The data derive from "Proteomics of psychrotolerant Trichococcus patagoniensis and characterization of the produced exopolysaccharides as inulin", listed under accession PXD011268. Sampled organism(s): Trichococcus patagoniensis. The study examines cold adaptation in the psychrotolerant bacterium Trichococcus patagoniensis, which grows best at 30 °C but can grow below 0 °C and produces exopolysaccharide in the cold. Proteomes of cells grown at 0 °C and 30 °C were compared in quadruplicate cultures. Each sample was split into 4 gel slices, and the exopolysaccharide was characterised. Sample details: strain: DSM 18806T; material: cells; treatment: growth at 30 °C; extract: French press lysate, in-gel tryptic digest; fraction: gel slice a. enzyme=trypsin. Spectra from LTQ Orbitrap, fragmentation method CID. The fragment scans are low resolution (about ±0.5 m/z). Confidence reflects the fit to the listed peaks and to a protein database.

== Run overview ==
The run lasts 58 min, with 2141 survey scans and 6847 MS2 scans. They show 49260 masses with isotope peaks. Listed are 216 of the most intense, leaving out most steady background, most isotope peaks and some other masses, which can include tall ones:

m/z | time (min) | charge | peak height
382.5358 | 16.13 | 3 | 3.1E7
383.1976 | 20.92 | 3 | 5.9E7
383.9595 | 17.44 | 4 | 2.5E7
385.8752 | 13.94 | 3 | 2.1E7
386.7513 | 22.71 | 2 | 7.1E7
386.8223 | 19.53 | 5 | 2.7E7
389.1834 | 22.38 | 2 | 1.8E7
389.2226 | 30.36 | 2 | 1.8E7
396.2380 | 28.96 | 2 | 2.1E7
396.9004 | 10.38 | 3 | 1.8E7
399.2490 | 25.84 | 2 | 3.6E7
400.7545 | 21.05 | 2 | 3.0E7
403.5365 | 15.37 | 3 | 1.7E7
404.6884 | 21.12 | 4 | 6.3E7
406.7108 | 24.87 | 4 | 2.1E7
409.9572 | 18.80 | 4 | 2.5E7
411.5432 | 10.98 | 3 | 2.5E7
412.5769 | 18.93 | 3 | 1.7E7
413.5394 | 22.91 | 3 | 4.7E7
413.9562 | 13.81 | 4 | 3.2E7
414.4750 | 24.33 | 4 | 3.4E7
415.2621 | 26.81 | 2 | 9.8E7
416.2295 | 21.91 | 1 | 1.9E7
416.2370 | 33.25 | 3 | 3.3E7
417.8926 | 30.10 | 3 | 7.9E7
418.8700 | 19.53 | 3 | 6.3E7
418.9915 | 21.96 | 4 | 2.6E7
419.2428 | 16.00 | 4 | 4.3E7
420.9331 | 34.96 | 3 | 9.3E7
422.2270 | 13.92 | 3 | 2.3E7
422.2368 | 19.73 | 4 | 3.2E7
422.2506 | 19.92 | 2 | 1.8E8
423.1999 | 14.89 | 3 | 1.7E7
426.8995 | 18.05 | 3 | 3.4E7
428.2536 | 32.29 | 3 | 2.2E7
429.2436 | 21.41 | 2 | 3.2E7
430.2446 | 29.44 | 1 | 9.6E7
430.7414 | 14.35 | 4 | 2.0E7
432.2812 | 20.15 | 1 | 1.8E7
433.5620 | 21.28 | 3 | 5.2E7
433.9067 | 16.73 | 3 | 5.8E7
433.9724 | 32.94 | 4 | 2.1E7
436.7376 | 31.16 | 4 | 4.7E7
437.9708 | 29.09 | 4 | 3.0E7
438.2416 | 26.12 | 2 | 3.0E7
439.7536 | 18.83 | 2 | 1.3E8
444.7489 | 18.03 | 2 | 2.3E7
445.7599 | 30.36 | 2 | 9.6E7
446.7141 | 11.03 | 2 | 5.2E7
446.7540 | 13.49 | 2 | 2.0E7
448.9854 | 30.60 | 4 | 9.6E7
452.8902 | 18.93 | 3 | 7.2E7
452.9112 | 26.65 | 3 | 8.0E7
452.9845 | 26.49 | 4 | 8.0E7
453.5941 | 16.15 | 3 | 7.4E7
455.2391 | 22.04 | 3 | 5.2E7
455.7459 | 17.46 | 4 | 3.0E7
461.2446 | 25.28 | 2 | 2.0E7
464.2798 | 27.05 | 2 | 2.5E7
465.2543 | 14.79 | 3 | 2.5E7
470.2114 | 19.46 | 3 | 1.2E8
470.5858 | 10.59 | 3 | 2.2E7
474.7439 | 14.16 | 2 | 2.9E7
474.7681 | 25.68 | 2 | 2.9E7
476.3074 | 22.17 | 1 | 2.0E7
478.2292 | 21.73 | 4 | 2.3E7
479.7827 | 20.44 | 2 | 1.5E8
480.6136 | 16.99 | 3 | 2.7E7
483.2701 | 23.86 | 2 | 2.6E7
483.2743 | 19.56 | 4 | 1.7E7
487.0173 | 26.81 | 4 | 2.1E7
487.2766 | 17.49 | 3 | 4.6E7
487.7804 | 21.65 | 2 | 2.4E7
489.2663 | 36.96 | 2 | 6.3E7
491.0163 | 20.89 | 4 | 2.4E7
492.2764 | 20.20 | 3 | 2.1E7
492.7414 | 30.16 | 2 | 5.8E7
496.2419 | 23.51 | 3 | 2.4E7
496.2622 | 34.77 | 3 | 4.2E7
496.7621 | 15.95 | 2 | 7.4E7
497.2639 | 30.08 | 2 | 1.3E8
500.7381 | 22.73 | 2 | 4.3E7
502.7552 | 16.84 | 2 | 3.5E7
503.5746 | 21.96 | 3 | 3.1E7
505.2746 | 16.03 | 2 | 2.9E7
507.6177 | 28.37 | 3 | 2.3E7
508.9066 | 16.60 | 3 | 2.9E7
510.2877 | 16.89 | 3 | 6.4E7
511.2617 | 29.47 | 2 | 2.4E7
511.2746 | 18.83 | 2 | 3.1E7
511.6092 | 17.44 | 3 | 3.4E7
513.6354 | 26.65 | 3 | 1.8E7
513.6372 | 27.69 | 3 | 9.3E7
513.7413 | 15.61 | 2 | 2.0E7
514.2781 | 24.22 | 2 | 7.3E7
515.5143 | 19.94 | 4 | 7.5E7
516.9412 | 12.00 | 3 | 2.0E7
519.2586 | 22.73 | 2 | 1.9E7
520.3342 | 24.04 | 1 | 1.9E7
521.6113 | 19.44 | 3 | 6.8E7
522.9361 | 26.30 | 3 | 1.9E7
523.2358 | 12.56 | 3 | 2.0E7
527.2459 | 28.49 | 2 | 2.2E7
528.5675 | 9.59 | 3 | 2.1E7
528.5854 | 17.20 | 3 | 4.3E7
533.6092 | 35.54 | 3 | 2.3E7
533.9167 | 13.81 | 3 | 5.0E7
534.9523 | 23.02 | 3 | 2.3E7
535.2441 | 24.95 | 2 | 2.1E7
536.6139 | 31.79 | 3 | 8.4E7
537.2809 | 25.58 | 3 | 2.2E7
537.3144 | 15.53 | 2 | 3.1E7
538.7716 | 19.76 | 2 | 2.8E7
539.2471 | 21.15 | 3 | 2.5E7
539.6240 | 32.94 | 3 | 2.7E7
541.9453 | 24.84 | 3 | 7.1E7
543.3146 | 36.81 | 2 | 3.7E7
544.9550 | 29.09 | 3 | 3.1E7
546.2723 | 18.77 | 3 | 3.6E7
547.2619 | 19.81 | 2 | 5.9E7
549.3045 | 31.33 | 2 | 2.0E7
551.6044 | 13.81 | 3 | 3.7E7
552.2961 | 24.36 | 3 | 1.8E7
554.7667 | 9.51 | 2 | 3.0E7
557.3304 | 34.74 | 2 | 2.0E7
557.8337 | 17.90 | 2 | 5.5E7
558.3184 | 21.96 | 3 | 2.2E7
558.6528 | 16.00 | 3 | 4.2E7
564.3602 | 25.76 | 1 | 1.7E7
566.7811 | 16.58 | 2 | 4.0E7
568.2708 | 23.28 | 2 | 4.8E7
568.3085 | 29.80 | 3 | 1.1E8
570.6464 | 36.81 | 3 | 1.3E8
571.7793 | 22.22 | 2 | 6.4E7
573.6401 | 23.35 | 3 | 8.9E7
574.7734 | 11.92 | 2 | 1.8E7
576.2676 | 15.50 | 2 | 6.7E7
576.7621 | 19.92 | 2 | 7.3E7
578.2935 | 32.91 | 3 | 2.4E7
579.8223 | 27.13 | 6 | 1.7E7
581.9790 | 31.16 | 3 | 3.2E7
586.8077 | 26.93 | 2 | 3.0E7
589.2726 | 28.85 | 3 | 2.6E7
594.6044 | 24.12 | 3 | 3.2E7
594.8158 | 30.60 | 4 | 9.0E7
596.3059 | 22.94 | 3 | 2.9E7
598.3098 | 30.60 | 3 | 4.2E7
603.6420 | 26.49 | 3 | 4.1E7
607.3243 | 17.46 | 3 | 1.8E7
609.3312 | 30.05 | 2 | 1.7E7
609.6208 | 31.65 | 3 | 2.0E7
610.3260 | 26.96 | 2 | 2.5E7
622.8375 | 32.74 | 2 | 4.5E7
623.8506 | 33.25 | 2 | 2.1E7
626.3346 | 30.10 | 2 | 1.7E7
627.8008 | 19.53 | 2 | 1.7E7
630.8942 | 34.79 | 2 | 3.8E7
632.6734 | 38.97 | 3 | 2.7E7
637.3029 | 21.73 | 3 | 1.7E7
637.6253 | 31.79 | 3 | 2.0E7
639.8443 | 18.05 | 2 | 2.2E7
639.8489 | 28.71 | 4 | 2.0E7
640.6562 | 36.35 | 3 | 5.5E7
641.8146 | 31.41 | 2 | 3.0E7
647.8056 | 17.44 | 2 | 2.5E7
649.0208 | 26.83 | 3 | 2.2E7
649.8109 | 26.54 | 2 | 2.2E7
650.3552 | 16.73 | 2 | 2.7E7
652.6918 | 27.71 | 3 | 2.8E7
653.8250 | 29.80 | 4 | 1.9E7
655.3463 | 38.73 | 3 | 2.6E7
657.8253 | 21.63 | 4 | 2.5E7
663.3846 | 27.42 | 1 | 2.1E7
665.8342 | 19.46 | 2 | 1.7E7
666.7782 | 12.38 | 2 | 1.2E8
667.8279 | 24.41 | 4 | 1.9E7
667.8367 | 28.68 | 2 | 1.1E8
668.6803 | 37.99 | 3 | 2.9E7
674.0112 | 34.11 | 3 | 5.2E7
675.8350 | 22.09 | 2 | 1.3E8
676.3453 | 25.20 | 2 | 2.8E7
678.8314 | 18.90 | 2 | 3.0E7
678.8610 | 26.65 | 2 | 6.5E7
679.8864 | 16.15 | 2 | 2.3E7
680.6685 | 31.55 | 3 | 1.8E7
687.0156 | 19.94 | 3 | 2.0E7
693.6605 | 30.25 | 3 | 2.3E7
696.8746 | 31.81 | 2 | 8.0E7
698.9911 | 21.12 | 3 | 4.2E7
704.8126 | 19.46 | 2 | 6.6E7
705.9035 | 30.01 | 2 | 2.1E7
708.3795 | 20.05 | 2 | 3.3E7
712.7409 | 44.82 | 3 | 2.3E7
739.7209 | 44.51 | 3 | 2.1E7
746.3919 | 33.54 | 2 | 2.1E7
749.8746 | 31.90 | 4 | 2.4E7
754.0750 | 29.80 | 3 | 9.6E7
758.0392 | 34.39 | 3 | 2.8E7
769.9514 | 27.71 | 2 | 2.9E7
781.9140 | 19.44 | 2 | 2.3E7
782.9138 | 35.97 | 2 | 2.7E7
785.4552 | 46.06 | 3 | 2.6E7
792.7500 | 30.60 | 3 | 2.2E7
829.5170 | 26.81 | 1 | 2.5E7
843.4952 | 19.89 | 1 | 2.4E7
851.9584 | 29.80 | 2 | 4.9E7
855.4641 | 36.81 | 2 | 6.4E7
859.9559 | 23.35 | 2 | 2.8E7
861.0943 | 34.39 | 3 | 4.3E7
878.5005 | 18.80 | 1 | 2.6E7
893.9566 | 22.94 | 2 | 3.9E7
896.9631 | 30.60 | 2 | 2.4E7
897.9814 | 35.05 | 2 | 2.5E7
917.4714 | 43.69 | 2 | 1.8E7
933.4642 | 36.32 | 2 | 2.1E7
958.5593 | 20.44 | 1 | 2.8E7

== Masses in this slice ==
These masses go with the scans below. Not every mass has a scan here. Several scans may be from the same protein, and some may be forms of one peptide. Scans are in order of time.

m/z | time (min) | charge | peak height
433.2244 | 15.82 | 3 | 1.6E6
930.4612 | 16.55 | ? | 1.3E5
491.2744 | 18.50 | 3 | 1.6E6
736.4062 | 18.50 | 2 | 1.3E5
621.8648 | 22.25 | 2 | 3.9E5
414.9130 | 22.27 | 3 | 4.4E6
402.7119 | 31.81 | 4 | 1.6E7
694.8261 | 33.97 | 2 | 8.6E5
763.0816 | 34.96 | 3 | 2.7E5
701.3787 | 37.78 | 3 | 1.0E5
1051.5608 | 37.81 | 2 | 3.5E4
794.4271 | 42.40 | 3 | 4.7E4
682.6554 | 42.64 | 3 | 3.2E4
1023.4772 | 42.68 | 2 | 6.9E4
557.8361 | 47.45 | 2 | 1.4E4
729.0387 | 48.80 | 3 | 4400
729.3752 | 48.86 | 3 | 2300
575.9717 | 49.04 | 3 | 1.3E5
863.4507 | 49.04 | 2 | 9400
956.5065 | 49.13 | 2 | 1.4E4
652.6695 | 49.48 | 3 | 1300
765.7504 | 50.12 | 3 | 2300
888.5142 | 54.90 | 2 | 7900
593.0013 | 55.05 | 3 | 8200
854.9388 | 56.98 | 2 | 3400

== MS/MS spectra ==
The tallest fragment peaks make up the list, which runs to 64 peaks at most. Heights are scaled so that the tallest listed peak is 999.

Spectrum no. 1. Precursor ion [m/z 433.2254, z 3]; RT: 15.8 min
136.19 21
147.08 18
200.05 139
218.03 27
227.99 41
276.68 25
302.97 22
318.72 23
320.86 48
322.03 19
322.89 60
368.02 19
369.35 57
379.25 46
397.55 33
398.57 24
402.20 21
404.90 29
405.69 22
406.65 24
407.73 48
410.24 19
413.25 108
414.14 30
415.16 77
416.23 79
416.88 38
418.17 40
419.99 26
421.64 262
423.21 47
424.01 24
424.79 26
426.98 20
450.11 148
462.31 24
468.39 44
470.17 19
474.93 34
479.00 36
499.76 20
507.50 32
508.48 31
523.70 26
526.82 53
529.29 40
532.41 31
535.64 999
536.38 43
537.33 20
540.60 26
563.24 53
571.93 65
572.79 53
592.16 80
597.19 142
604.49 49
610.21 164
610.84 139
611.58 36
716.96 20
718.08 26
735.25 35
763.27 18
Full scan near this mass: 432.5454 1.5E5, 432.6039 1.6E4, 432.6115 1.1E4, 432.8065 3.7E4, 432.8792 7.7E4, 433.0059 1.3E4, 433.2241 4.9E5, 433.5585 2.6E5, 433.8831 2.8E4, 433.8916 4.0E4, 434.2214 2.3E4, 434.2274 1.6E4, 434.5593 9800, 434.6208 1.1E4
Marked peaks: 450.11 (y3 +QM[+15.9949]R), 563.24 (y4 +I), 535.64 (y8(2+)), 592.16 (y9(2+) +I), 227.99 (b2 +NI), 735.25 (b6), 200.05 (a2)
Proposed sequence: NIDKTYIQM[+15.9949]R 99%
Source protein: tRNA uridine 5-carboxymethylaminomethyl modification enzyme MnmG (mnmG, A0A2T5IIG2)

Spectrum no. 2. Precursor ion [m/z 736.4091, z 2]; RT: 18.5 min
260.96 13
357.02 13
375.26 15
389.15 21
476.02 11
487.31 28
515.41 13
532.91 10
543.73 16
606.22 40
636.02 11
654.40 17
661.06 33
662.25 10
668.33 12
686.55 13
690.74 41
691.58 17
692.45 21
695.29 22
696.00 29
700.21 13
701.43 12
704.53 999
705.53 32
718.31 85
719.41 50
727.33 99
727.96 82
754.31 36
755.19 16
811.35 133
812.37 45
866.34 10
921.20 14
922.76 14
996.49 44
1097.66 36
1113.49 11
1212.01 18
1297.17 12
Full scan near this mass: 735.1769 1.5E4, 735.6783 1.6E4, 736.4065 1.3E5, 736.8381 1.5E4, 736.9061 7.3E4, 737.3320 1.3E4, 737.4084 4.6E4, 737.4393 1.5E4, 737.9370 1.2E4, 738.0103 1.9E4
Marked peaks: 487.31 (y4), 754.31 (y7 +PAV), 811.35 (y8 +G), 996.49 (y10 +GK), 1097.66 (y11 +T), 606.22 (y12(2+) +N), 661.06 (b6), 718.31 (b7 +G), 727.33 (precursor-H2O(2+)), 662.25 (b6 M+1), 719.41 (b7 M+1), 755.19 (y7 M+1), 812.37 (y8 M+1)
Proposed sequence: M[+15.9949]LNTGKGPAVQALR 99%
Source protein: tRNA uridine 5-carboxymethylaminomethyl modification enzyme MnmG (mnmG, A0A2T5IIG2)

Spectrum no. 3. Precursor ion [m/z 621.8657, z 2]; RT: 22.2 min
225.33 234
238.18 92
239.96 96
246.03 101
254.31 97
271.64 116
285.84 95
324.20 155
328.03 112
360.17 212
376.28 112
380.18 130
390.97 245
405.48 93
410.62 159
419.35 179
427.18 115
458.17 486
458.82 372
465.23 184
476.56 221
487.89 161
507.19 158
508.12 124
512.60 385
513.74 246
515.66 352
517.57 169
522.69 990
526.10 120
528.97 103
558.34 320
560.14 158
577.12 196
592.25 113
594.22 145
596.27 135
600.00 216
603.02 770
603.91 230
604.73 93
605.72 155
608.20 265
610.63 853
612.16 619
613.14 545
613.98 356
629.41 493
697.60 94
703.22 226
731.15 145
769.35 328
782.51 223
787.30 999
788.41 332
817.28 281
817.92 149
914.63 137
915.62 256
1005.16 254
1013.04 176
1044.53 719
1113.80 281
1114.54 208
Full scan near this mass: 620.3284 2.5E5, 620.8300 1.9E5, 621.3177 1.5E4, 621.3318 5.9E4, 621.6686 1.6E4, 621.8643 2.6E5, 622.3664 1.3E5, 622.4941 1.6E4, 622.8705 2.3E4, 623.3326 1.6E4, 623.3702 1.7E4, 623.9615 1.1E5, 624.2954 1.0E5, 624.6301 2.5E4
Marked peaks: 419.35 (y3 +FPR), 629.41 (y5 +PI), 787.30 (y7 +GT), 915.62 (y8 +K), 458.17 (y8(2+)), 1044.53 (y9 +E), 522.69 (y9(2+)), 328.03 (b3 +VVE), 596.27 (b6-H2O), 788.41 (y7 M+1)
Proposed sequence: VVEKGTPIFPR 99%
Source protein: Methionine--tRNA ligase (metG, A0A2T5IPC9)

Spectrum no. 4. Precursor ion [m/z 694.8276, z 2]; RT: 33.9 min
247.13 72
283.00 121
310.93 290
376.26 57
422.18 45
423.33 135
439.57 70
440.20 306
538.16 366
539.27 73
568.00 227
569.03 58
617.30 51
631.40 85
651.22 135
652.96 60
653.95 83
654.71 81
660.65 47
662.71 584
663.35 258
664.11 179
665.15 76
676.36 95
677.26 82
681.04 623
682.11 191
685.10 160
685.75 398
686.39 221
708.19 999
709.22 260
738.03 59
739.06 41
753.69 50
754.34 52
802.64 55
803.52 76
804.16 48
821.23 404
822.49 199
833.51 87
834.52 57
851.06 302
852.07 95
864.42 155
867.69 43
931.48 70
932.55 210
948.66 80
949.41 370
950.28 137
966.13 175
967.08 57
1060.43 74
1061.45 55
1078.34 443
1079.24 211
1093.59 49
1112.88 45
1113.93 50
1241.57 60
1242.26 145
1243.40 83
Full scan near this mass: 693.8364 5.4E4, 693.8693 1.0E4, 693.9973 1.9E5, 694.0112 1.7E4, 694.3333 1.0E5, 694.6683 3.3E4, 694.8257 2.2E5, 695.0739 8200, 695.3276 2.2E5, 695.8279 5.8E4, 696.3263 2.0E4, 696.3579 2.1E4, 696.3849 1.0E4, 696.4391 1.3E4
Marked peaks: 538.16 (y4), 651.22 (y5 +L), 708.19 (y6 +G), 821.23 (y7 +L), 949.41 (y8 +Q), 1078.34 (y9 +E), 1241.57 (y10 +Y), 310.93 (b2 +M[+15.9949]Y), 440.20 (b3 +E), 568.00 (b4 +Q), 681.04 (b5 +L), 738.03 (b6 +G), 851.06 (b7 +L), 966.13 (b8 +D), 1242.26 (b10 +FE), 804.16 (y7-NH3), 931.48 (y8-H2O), 1060.43 (y9-H2O), 283.00 (a2), 685.75 (precursor-H2O(2+)), 539.27 (y4 M+1), 569.03 (b4 M+1), 682.11 (b5 M+1), 709.22 (y6 M+1), 852.07 (b7 M+1), 950.28 (y8 M+1), 967.08 (b8 M+1), 1079.24 (y9 M+1), 1243.40 (b10 M+1)
Proposed sequence: M[+15.9949]YEQLGLDFEK 99%
Source protein: Methionine--tRNA ligase (metG, A0A2T5IPC9)

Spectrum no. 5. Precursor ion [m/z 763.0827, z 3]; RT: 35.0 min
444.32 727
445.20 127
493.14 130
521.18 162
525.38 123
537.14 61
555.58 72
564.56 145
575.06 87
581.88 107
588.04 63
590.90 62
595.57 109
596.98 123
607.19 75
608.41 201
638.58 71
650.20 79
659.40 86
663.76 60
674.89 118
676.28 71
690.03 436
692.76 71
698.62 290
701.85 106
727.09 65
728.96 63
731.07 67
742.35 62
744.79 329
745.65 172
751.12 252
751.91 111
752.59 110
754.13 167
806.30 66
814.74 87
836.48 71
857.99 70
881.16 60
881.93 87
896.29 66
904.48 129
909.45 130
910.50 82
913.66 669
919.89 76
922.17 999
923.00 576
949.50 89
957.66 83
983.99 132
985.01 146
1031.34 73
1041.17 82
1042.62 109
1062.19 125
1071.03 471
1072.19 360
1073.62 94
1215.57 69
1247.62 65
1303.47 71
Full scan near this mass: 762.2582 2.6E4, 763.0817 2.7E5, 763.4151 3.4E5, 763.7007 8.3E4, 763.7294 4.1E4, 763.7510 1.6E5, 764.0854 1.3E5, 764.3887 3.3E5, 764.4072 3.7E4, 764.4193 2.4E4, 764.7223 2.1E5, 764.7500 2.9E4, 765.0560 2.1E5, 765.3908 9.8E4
Marked peaks: 444.32 (y4), 659.40 (y6 +SQ), 521.18 (y10(2+)), 1215.57 (y12 +SS), 608.41 (y12(2+)), 690.03 (y13(2+) +Y), 881.93 (y17(2+)), 525.38 (b5), 909.45 (b9), 814.74 (b16(2+)), 922.17 (b18(2+) +SQ), 1071.03 (b21(2+) +PSI), 1042.62 (y20-H2O(2+)), 913.66 (b18-H2O(2+)), 1062.19 (b21-H2O(2+)), 445.20 (y4 M+1), 910.50 (b9 M+1)
Proposed sequence: GKIIIGDLVYSSGPNNSQPSIK 90%
Source protein: tRNA uridine 5-carboxymethylaminomethyl modification enzyme MnmG (mnmG, A0A2T5IIG2)

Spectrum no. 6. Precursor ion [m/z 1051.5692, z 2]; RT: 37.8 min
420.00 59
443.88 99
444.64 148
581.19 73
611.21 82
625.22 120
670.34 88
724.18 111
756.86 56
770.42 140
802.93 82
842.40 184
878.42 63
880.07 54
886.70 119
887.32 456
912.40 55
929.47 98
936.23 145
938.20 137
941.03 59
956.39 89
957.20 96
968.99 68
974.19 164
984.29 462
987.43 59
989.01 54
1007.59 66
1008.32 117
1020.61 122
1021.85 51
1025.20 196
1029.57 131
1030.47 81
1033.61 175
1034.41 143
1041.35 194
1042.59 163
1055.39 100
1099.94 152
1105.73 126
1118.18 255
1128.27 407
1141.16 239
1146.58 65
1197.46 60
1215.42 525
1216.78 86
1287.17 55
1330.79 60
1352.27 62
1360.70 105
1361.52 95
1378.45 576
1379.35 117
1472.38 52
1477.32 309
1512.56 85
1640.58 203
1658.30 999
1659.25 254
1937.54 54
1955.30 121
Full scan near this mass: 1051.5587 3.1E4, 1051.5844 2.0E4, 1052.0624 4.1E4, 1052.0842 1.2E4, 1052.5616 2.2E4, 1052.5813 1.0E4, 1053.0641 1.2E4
Compared with scan 5, this peptide measures about 185.10 Da lighter. The peaks in common include that scan's y4 and y12. Moved by the same mass: scan 5's b9 to 724.18 (b7 here).
Marked peaks: 443.88 (y4), 984.29 (y9), 1041.35 (y10 +G), 1128.27 (y11 +S), 1215.42 (y12 +S), 1378.45 (y13 +Y), 1477.32 (y14 +V), 938.20 (y18(2+)), 625.22 (b6), 724.18 (b7 +V), 974.19 (b9 +YS), 1118.18 (b11 +SG), 929.47 (y18-H2O(2+)), 956.39 (b9-H2O), 1512.56 (b15-H2O), 1640.58 (b16-H2O), 887.32 (y8 or b8), 1379.35 (y13 M+1)
Proposed sequence: IIIGDLVYSSGPNNSQPSIK 90%
Source protein: tRNA uridine 5-carboxymethylaminomethyl modification enzyme MnmG (mnmG, A0A2T5IIG2)

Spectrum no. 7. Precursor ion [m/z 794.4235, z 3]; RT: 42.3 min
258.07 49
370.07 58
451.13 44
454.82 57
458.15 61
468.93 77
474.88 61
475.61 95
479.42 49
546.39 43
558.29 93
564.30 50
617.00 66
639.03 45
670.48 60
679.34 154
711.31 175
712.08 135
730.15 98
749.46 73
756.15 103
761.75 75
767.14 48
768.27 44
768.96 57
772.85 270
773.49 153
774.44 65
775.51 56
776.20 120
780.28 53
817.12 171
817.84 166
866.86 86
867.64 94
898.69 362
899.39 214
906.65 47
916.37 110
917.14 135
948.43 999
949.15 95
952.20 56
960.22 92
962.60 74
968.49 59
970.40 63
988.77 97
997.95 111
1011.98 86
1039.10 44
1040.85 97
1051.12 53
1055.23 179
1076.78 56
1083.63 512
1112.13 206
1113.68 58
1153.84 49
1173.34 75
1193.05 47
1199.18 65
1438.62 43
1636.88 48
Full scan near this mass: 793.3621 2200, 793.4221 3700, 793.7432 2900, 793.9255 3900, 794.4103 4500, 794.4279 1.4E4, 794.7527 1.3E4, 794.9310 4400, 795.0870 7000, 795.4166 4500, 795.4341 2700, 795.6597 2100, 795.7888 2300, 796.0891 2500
Marked peaks: 711.31 (y12(2+)), 768.96 (y13(2+) +D), 817.84 (y14(2+) +P), 899.39 (y15(2+) +Y), 948.43 (y16(2+) +V), 997.95 (y17(2+) +V), 1055.23 (y18(2+) +N), 1083.63 (y19(2+) +G), 1011.98 (b18(2+)), 773.49 (y7-H2O)
Proposed sequence: SKGNVVYPDM[+15.9949]LVDRFGLDALR 90%
Source protein: Methionine--tRNA ligase (metG, A0A2T5IPC9)

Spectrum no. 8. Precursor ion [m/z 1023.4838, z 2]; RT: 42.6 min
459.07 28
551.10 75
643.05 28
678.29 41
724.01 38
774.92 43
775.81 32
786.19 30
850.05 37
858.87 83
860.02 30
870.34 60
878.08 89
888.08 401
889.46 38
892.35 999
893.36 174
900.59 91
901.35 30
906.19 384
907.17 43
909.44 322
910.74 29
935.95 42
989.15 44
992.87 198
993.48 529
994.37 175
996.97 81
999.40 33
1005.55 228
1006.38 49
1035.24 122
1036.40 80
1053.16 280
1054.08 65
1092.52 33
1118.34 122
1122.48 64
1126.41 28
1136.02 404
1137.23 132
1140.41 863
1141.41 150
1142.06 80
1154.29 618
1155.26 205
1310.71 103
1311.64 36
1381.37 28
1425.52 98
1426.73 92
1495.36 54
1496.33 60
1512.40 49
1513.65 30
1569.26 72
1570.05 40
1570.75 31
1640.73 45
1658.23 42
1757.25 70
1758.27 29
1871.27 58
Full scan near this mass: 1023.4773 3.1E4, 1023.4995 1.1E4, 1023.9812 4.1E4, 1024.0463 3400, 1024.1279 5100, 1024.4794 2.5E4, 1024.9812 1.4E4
Marked peaks: 551.10 (y4), 892.35 (y7 +PED), 993.48 (y8 +T), 1140.41 (y9 +F), 1310.71 (y11 +GI), 1425.52 (y12 +D), 1512.40 (y13 +S), 858.87 (y15(2+) +FG), 909.44 (y16(2+) +T), 906.19 (b9), 1053.16 (b10 +F), 1154.29 (b11 +T), 1122.48 (y9-H2O), 900.59 (y16-H2O(2+)), 459.07 (b4-H2O), 1035.24 (b10-H2O), 1640.73 (b15-H2O), 1126.41 (a11), 893.36 (y7 M+1), 907.17 (b9 M+1), 994.37 (y8 M+1), 1036.40 (b10-H2O M+1), 1054.08 (b10 M+1), 1141.41 (y9 M+1), 1155.26 (b11 M+1), 1311.64 (y11 M+1)
Proposed sequence: EVTFGSDGIFTPEDYVNR 99%
Source protein: Methionine--tRNA ligase (metG, A0A2T5IPC9)

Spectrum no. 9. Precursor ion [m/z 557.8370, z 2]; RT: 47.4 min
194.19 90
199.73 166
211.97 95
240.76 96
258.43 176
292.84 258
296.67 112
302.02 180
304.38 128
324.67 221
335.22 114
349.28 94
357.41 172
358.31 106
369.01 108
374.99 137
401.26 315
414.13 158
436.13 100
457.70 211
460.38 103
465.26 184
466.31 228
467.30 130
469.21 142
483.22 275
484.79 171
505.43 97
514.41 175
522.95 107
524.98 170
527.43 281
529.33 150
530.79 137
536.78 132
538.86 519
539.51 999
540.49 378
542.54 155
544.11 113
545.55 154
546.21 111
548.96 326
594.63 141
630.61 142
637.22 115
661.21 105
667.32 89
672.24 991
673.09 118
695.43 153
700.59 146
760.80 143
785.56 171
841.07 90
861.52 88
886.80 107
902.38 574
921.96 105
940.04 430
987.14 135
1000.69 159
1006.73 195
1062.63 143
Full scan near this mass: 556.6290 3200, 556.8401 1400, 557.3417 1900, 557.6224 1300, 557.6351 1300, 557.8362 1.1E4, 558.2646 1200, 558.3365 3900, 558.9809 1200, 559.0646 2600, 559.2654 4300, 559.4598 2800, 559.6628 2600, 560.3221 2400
Marked peaks: none
Proposed sequence: none found

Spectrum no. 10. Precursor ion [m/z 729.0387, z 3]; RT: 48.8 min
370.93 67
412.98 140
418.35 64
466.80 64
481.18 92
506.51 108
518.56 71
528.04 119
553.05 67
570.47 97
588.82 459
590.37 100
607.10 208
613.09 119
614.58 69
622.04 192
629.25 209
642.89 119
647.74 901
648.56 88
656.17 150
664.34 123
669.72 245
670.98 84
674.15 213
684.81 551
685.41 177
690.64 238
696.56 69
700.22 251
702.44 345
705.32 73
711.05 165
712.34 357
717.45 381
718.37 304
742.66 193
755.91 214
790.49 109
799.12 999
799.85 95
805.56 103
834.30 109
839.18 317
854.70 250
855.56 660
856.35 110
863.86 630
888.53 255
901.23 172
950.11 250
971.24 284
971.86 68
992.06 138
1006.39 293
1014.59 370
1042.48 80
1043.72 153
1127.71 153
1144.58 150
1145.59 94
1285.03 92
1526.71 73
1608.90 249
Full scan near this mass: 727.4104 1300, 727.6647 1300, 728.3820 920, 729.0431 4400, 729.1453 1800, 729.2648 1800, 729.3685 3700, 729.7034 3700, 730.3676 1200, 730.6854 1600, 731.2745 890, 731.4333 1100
Marked peaks: 518.56 (y4), 702.44 (y6 +LA), 839.18 (y7 +H), 614.58 (y11(2+)), 642.89 (y12(2+) +G), 466.80 (y13(3+) +L), 1526.71 (y14 +E), 799.85 (y15(2+) +A), 863.86 (y16(2+) +Q), 971.24 (y18(2+) +SK), 647.74 (y18(3+)), 901.23 (b8), 1144.58 (b11 +GSV), 674.15 (b13(2+) +MA), 742.66 (b14(2+) +H), 799.12 (b15(2+) +L), 834.30 (b16(2+) +A), 1006.39 (b19(2+) +ETL), 685.41 (y6-NH3), 629.25 (b12-H2O(2+)), 1145.59 (b11 M+1)
Proposed sequence: DESKQAELGSVMAHLAETLR 99%
Source protein: Methionine--tRNA ligase (metG, A0A2T5IPC9)

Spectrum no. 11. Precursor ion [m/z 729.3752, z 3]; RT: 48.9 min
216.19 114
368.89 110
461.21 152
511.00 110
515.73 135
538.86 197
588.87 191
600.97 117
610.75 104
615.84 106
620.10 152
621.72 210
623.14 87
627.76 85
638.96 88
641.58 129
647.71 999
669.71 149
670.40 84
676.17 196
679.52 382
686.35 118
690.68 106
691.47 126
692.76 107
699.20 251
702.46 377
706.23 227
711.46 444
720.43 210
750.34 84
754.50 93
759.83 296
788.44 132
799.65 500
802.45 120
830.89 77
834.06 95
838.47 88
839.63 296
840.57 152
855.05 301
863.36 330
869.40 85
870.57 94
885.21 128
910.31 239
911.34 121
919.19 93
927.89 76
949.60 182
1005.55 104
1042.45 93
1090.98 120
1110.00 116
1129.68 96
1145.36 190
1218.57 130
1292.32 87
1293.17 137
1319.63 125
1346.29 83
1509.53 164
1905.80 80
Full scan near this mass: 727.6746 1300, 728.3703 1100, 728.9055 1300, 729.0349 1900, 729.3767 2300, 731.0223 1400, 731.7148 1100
Marked peaks: 702.46 (y6), 839.63 (y7 +H), 910.31 (y8 +A), 699.20 (y13(2+)), 799.65 (y15(2+) +AE), 863.36 (y16(2+) +Q), 927.89 (y17(2+) +K), 647.71 (y18(3+) +S), 788.44 (b7), 949.60 (b18(2+)), 840.57 (y7 M+1), 911.34 (y8 M+1)
Proposed sequence: DESKQAELGSVMAHLAETLR picked at isotope +1 99%
Source protein: Methionine--tRNA ligase (metG, A0A2T5IPC9)

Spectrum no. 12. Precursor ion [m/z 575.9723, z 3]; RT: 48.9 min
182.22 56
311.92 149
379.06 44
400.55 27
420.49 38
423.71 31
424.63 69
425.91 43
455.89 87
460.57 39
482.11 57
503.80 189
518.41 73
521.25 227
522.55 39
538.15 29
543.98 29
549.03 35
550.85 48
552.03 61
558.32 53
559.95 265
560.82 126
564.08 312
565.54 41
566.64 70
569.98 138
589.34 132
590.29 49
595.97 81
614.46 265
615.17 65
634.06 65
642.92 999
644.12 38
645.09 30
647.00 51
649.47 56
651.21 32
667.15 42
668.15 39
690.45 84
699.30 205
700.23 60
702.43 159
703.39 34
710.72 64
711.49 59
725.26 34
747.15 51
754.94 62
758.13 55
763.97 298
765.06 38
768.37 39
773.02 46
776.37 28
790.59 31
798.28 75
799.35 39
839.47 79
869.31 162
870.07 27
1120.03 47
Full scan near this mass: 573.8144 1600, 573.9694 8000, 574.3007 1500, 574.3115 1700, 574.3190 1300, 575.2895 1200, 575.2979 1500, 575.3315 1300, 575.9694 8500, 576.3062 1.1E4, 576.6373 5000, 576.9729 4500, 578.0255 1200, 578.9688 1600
Compared with scan 10, the neutral mass is about 459.20 Da lighter. The peaks in common include scan 10's y4, y6, y7, y11(2+) and y12(2+). Shifted by that mass, divided by the ion's charge: scan 10's b19(2+) to 776.37 (b15(2+) here).
Marked peaks: 518.41 (y4), 589.34 (y5 +A), 702.43 (y6 +L), 839.47 (y7 +H), 455.89 (y8(2+) +A), 521.25 (y9(2+) +M), 614.46 (y11(2+) +SV), 642.92 (y12(2+) +G), 699.30 (y13(2+) +L), 763.97 (y14(2+) +E), 776.37 (b15(2+)), 690.45 (y13-H2O(2+)), 869.31 (b9-H2O), 595.97 (b12-H2O(2+)), 503.80 (b10-H2O(2+) or y14-H2O(3+)), 590.29 (y5 M+1), 703.39 (y6 M+1)
Proposed sequence: QAELGSVMAHLAETLR 99%
Source protein: Methionine--tRNA ligase (metG, A0A2T5IPC9)

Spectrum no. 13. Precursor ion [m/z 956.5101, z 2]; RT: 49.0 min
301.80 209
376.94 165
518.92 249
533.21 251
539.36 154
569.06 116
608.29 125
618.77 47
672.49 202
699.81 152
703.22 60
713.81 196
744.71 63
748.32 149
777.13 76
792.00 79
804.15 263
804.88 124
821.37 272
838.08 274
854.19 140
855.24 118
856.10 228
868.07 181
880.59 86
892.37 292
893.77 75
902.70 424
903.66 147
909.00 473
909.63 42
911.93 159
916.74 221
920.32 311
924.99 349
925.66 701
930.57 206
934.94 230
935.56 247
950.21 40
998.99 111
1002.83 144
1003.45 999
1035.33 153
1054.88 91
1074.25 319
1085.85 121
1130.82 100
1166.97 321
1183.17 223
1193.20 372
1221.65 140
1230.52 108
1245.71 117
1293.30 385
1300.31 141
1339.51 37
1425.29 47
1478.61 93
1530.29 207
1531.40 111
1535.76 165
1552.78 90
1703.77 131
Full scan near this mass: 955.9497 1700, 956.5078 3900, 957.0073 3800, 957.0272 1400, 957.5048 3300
Marked peaks: 376.94 (y4), 777.13 (y9), 1003.45 (y11 +PE), 1074.25 (y12 +A), 1300.31 (y14 +IL), 838.08 (b8), 1293.30 (b13), 1478.61 (b15 +AN), 1535.76 (b16 +G), 821.37 (b8-NH3), 892.37 (b9-NH3)
Proposed sequence: DGVLQVILAPESAANGSTVA 90%
Source protein: Methionine--tRNA ligase (metG, A0A2T5IPC9)

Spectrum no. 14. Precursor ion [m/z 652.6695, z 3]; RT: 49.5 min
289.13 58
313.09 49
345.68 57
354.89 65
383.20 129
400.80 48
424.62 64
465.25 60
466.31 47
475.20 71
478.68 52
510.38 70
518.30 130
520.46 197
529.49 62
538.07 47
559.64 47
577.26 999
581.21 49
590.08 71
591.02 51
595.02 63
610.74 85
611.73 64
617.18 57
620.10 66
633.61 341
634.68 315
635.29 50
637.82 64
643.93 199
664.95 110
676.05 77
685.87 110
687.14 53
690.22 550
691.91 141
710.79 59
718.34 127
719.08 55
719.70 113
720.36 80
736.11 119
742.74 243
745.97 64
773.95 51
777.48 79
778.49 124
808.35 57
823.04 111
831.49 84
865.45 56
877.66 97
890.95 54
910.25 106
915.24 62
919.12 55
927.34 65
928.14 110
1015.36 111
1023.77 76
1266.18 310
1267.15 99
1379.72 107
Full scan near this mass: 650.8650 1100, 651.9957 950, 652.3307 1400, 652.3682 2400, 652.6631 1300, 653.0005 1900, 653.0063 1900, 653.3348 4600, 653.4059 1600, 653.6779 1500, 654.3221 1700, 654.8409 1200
Marked peaks: 577.26 (y5), 289.13 (y5(2+)), 690.22 (y6 +I), 345.68 (y6(2+)), 610.74 (y11(2+)), 719.70 (y13(2+) +FA), 518.30 (b5), 736.11 (b7 +FA), 823.04 (b8 +S), 910.25 (b9 +S), 1266.18 (b12 +LDQ), 633.61 (b12(2+)), 1379.72 (b13 +I), 915.24 (y8-H2O), 1267.15 (b12 M+1)
Proposed sequence: YGLIAFASSLDQIGPM[+15.9949]TR 99%
Source protein: Glutamyl-tRNA(Gln) amidotransferase subunit A (gatA, A0A2T5IMB0)

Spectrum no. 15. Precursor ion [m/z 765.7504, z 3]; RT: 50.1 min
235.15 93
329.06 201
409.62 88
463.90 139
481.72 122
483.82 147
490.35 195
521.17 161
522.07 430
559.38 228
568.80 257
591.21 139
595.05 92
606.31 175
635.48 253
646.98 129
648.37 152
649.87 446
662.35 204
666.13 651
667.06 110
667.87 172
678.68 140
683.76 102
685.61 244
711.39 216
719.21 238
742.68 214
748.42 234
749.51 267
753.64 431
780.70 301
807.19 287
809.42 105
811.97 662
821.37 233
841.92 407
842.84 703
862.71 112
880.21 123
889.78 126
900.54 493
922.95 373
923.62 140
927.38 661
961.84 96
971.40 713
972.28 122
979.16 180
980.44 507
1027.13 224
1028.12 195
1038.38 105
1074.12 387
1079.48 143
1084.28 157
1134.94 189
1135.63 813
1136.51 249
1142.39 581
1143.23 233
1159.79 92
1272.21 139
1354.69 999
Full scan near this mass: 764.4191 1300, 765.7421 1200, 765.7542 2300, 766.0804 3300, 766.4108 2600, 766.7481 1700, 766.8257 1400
Marked peaks: 923.62 (y8), 1038.38 (y9 +D), 1135.63 (y10 +P), 568.80 (y10(2+)), 649.87 (y11(2+) +Y), 807.19 (y13(2+) +QW), 842.84 (y14(2+) +A), 927.38 (y16(2+) +GI), 971.40 (y17(2+) +S), 685.61 (y18(3+) +L), 1084.28 (y19(2+) +I), 809.42 (y7-NH3), 1136.51 (y10 M+1)
Proposed sequence: QILSGIAQWYPDPAYFIGKK 99%
Source protein: Methionine--tRNA ligase (metG, A0A2T5IPC9)

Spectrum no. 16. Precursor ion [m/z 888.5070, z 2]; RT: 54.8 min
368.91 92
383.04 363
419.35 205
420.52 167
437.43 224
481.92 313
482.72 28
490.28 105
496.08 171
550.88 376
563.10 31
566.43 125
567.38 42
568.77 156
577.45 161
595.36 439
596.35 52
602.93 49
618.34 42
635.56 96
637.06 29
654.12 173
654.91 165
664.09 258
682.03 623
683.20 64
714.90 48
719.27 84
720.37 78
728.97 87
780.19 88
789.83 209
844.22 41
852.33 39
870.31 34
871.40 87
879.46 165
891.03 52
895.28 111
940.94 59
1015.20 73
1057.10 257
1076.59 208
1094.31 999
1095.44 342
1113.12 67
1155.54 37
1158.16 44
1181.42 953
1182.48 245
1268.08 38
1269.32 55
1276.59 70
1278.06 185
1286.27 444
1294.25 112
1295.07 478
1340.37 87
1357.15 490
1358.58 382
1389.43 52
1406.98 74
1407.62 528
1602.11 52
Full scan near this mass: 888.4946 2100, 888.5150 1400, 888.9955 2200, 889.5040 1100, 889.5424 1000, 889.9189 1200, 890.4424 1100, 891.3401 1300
Marked peaks: 419.35 (y3 +PFR), 490.28 (y4 +A), 618.34 (y5 +Q), 719.27 (y6 +T), 1094.31 (y9 +PFM), 1181.42 (y10 +S), 1294.25 (y11 +L), 1407.62 (y12 +L), 789.83 (y14(2+) +GI), 368.91 (b4), 481.92 (b5 +L), 595.36 (b6 +L), 682.03 (b7 +S), 1276.59 (y11-H2O), 577.45 (b6-H2O), 654.12 (a7), 879.46 (precursor-H2O(2+)), 482.72 (b5 M+1), 596.35 (b6 M+1), 683.20 (b7 M+1), 1095.44 (y9 M+1), 1182.48 (y10 M+1)
Proposed sequence: VVGILLSPFMTQAPFR 99%
Source protein: Methionine--tRNA ligase (metG, A0A2T5IPC9)

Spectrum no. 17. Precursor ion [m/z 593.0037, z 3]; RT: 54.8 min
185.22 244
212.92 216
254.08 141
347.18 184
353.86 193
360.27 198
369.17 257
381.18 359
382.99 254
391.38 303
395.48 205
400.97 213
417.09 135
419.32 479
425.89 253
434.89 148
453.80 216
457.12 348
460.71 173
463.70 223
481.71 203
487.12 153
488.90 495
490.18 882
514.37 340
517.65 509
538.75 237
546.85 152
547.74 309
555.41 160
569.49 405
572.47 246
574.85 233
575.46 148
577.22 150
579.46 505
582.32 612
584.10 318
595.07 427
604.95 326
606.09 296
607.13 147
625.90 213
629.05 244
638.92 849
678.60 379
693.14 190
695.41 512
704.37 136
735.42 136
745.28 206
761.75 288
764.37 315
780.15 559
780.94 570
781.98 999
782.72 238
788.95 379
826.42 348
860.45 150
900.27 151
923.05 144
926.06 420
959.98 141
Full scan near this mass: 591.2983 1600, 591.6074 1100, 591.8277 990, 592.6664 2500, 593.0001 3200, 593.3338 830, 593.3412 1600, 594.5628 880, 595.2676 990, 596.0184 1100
Marked peaks: 419.32 (y3 +PFR), 490.18 (y4 +A), 360.27 (y6(2+) +TQ), 425.89 (y7(2+) +M), 547.74 (y9(2+) +PF), 704.37 (y12(2+) +LLS), 369.17 (b4), 463.70 (b9(2+)), 381.18 (b8-H2O(2+))
Proposed sequence: VVGILLSPFMTQAPFR picked at isotope +1 98%
Source protein: Methionine--tRNA ligase (metG, A0A2T5IPC9)

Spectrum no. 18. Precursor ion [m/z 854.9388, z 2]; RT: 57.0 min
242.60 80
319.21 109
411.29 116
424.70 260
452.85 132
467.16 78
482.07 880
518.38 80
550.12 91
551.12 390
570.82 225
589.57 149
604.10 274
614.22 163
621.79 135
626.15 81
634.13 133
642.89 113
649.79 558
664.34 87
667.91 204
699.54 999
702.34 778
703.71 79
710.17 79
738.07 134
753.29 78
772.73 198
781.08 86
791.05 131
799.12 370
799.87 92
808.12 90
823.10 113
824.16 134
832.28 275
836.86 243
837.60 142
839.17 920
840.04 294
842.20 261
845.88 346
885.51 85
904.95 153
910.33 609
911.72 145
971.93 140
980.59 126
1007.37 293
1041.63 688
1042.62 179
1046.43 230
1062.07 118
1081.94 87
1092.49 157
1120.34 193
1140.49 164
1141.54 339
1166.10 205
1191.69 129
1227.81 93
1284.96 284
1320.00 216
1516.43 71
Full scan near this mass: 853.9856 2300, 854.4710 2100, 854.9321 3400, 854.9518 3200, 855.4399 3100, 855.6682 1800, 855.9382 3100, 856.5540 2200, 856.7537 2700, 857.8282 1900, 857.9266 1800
Compared with scan 12, this peptide measures about 17.03 Da lighter. The peaks in common include scan 12's y4, y6, y7, y11(2+), y12(2+) and y13(2+).
Marked peaks: 518.38 (y4), 702.34 (y6 +LA), 839.17 (y7 +H), 910.33 (y8 +A), 1041.63 (y9 +M), 1140.49 (y10 +V), 570.82 (y10(2+)), 614.22 (y11(2+) +S), 642.89 (y12(2+) +G), 699.54 (y13(2+) +L), 482.07 (b5), 799.12 (b8 +SVM), 1007.37 (b10 +AH), 1120.34 (b11 +L), 551.12 (b6-H2O), 781.08 (b8-H2O), 1516.43 (b15-H2O), 845.88 (precursor-H2O(2+)), 840.04 (y7 M+1), 1042.62 (y9 M+1)
Proposed sequence: [-17.0265]-QAELGSVMAHLAETLR 99%
Source protein: Methionine--tRNA ligase (metG, A0A2T5IPC9)

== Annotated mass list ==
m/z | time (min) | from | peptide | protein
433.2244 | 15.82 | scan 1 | NIDKTYIQM[+15.9949]R | mnmG
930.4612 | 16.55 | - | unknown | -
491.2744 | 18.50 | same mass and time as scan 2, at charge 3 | M[+15.9949]LNTGKGPAVQALR | mnmG
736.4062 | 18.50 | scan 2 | M[+15.9949]LNTGKGPAVQALR | mnmG
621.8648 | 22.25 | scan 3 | VVEKGTPIFPR | metG
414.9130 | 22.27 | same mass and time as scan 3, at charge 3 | VVEKGTPIFPR | metG
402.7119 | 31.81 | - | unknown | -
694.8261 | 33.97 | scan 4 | M[+15.9949]YEQLGLDFEK | metG
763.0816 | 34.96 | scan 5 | GKIIIGDLVYSSGPNNSQPSIK | mnmG
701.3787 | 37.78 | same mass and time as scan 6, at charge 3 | IIIGDLVYSSGPNNSQPSIK | mnmG
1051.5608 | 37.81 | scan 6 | IIIGDLVYSSGPNNSQPSIK | mnmG
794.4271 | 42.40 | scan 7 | SKGNVVYPDM[+15.9949]LVDRFGLDALR | metG
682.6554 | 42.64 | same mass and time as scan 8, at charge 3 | EVTFGSDGIFTPEDYVNR | metG
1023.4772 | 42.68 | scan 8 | EVTFGSDGIFTPEDYVNR | metG
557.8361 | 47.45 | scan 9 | unknown | -
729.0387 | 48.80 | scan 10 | DESKQAELGSVMAHLAETLR | metG
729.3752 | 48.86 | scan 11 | DESKQAELGSVMAHLAETLR picked at isotope +1 | metG
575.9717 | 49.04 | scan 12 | QAELGSVMAHLAETLR | metG
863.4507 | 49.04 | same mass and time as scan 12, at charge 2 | QAELGSVMAHLAETLR | metG
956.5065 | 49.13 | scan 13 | DGVLQVILAPESAANGSTVA | metG
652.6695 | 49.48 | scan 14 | YGLIAFASSLDQIGPM[+15.9949]TR | gatA
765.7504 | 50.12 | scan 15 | QILSGIAQWYPDPAYFIGKK | metG
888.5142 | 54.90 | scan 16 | VVGILLSPFMTQAPFR | metG
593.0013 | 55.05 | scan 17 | VVGILLSPFMTQAPFR picked at isotope +1 | metG
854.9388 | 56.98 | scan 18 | [-17.0265]-QAELGSVMAHLAETLR | metG

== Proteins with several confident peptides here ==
- Scans 1, 2, 5 and 6: 4 peptides of tRNA uridine 5-carboxymethylaminomethyl modification enzyme MnmG (mnmG, A0A2T5IIG2). These scans cover residues 75-98 and 163-184 of its 631 residues.
- Scans 3, 4, 7, 8, 10, 11, 12, 13, 15, 16, 17 and 18: 9 peptides of Methionine--tRNA ligase (metG, A0A2T5IPC9). These scans cover residues 314-334, 340-357, 448-494, 512-522, 607-626 and 653-672 of its 672 residues.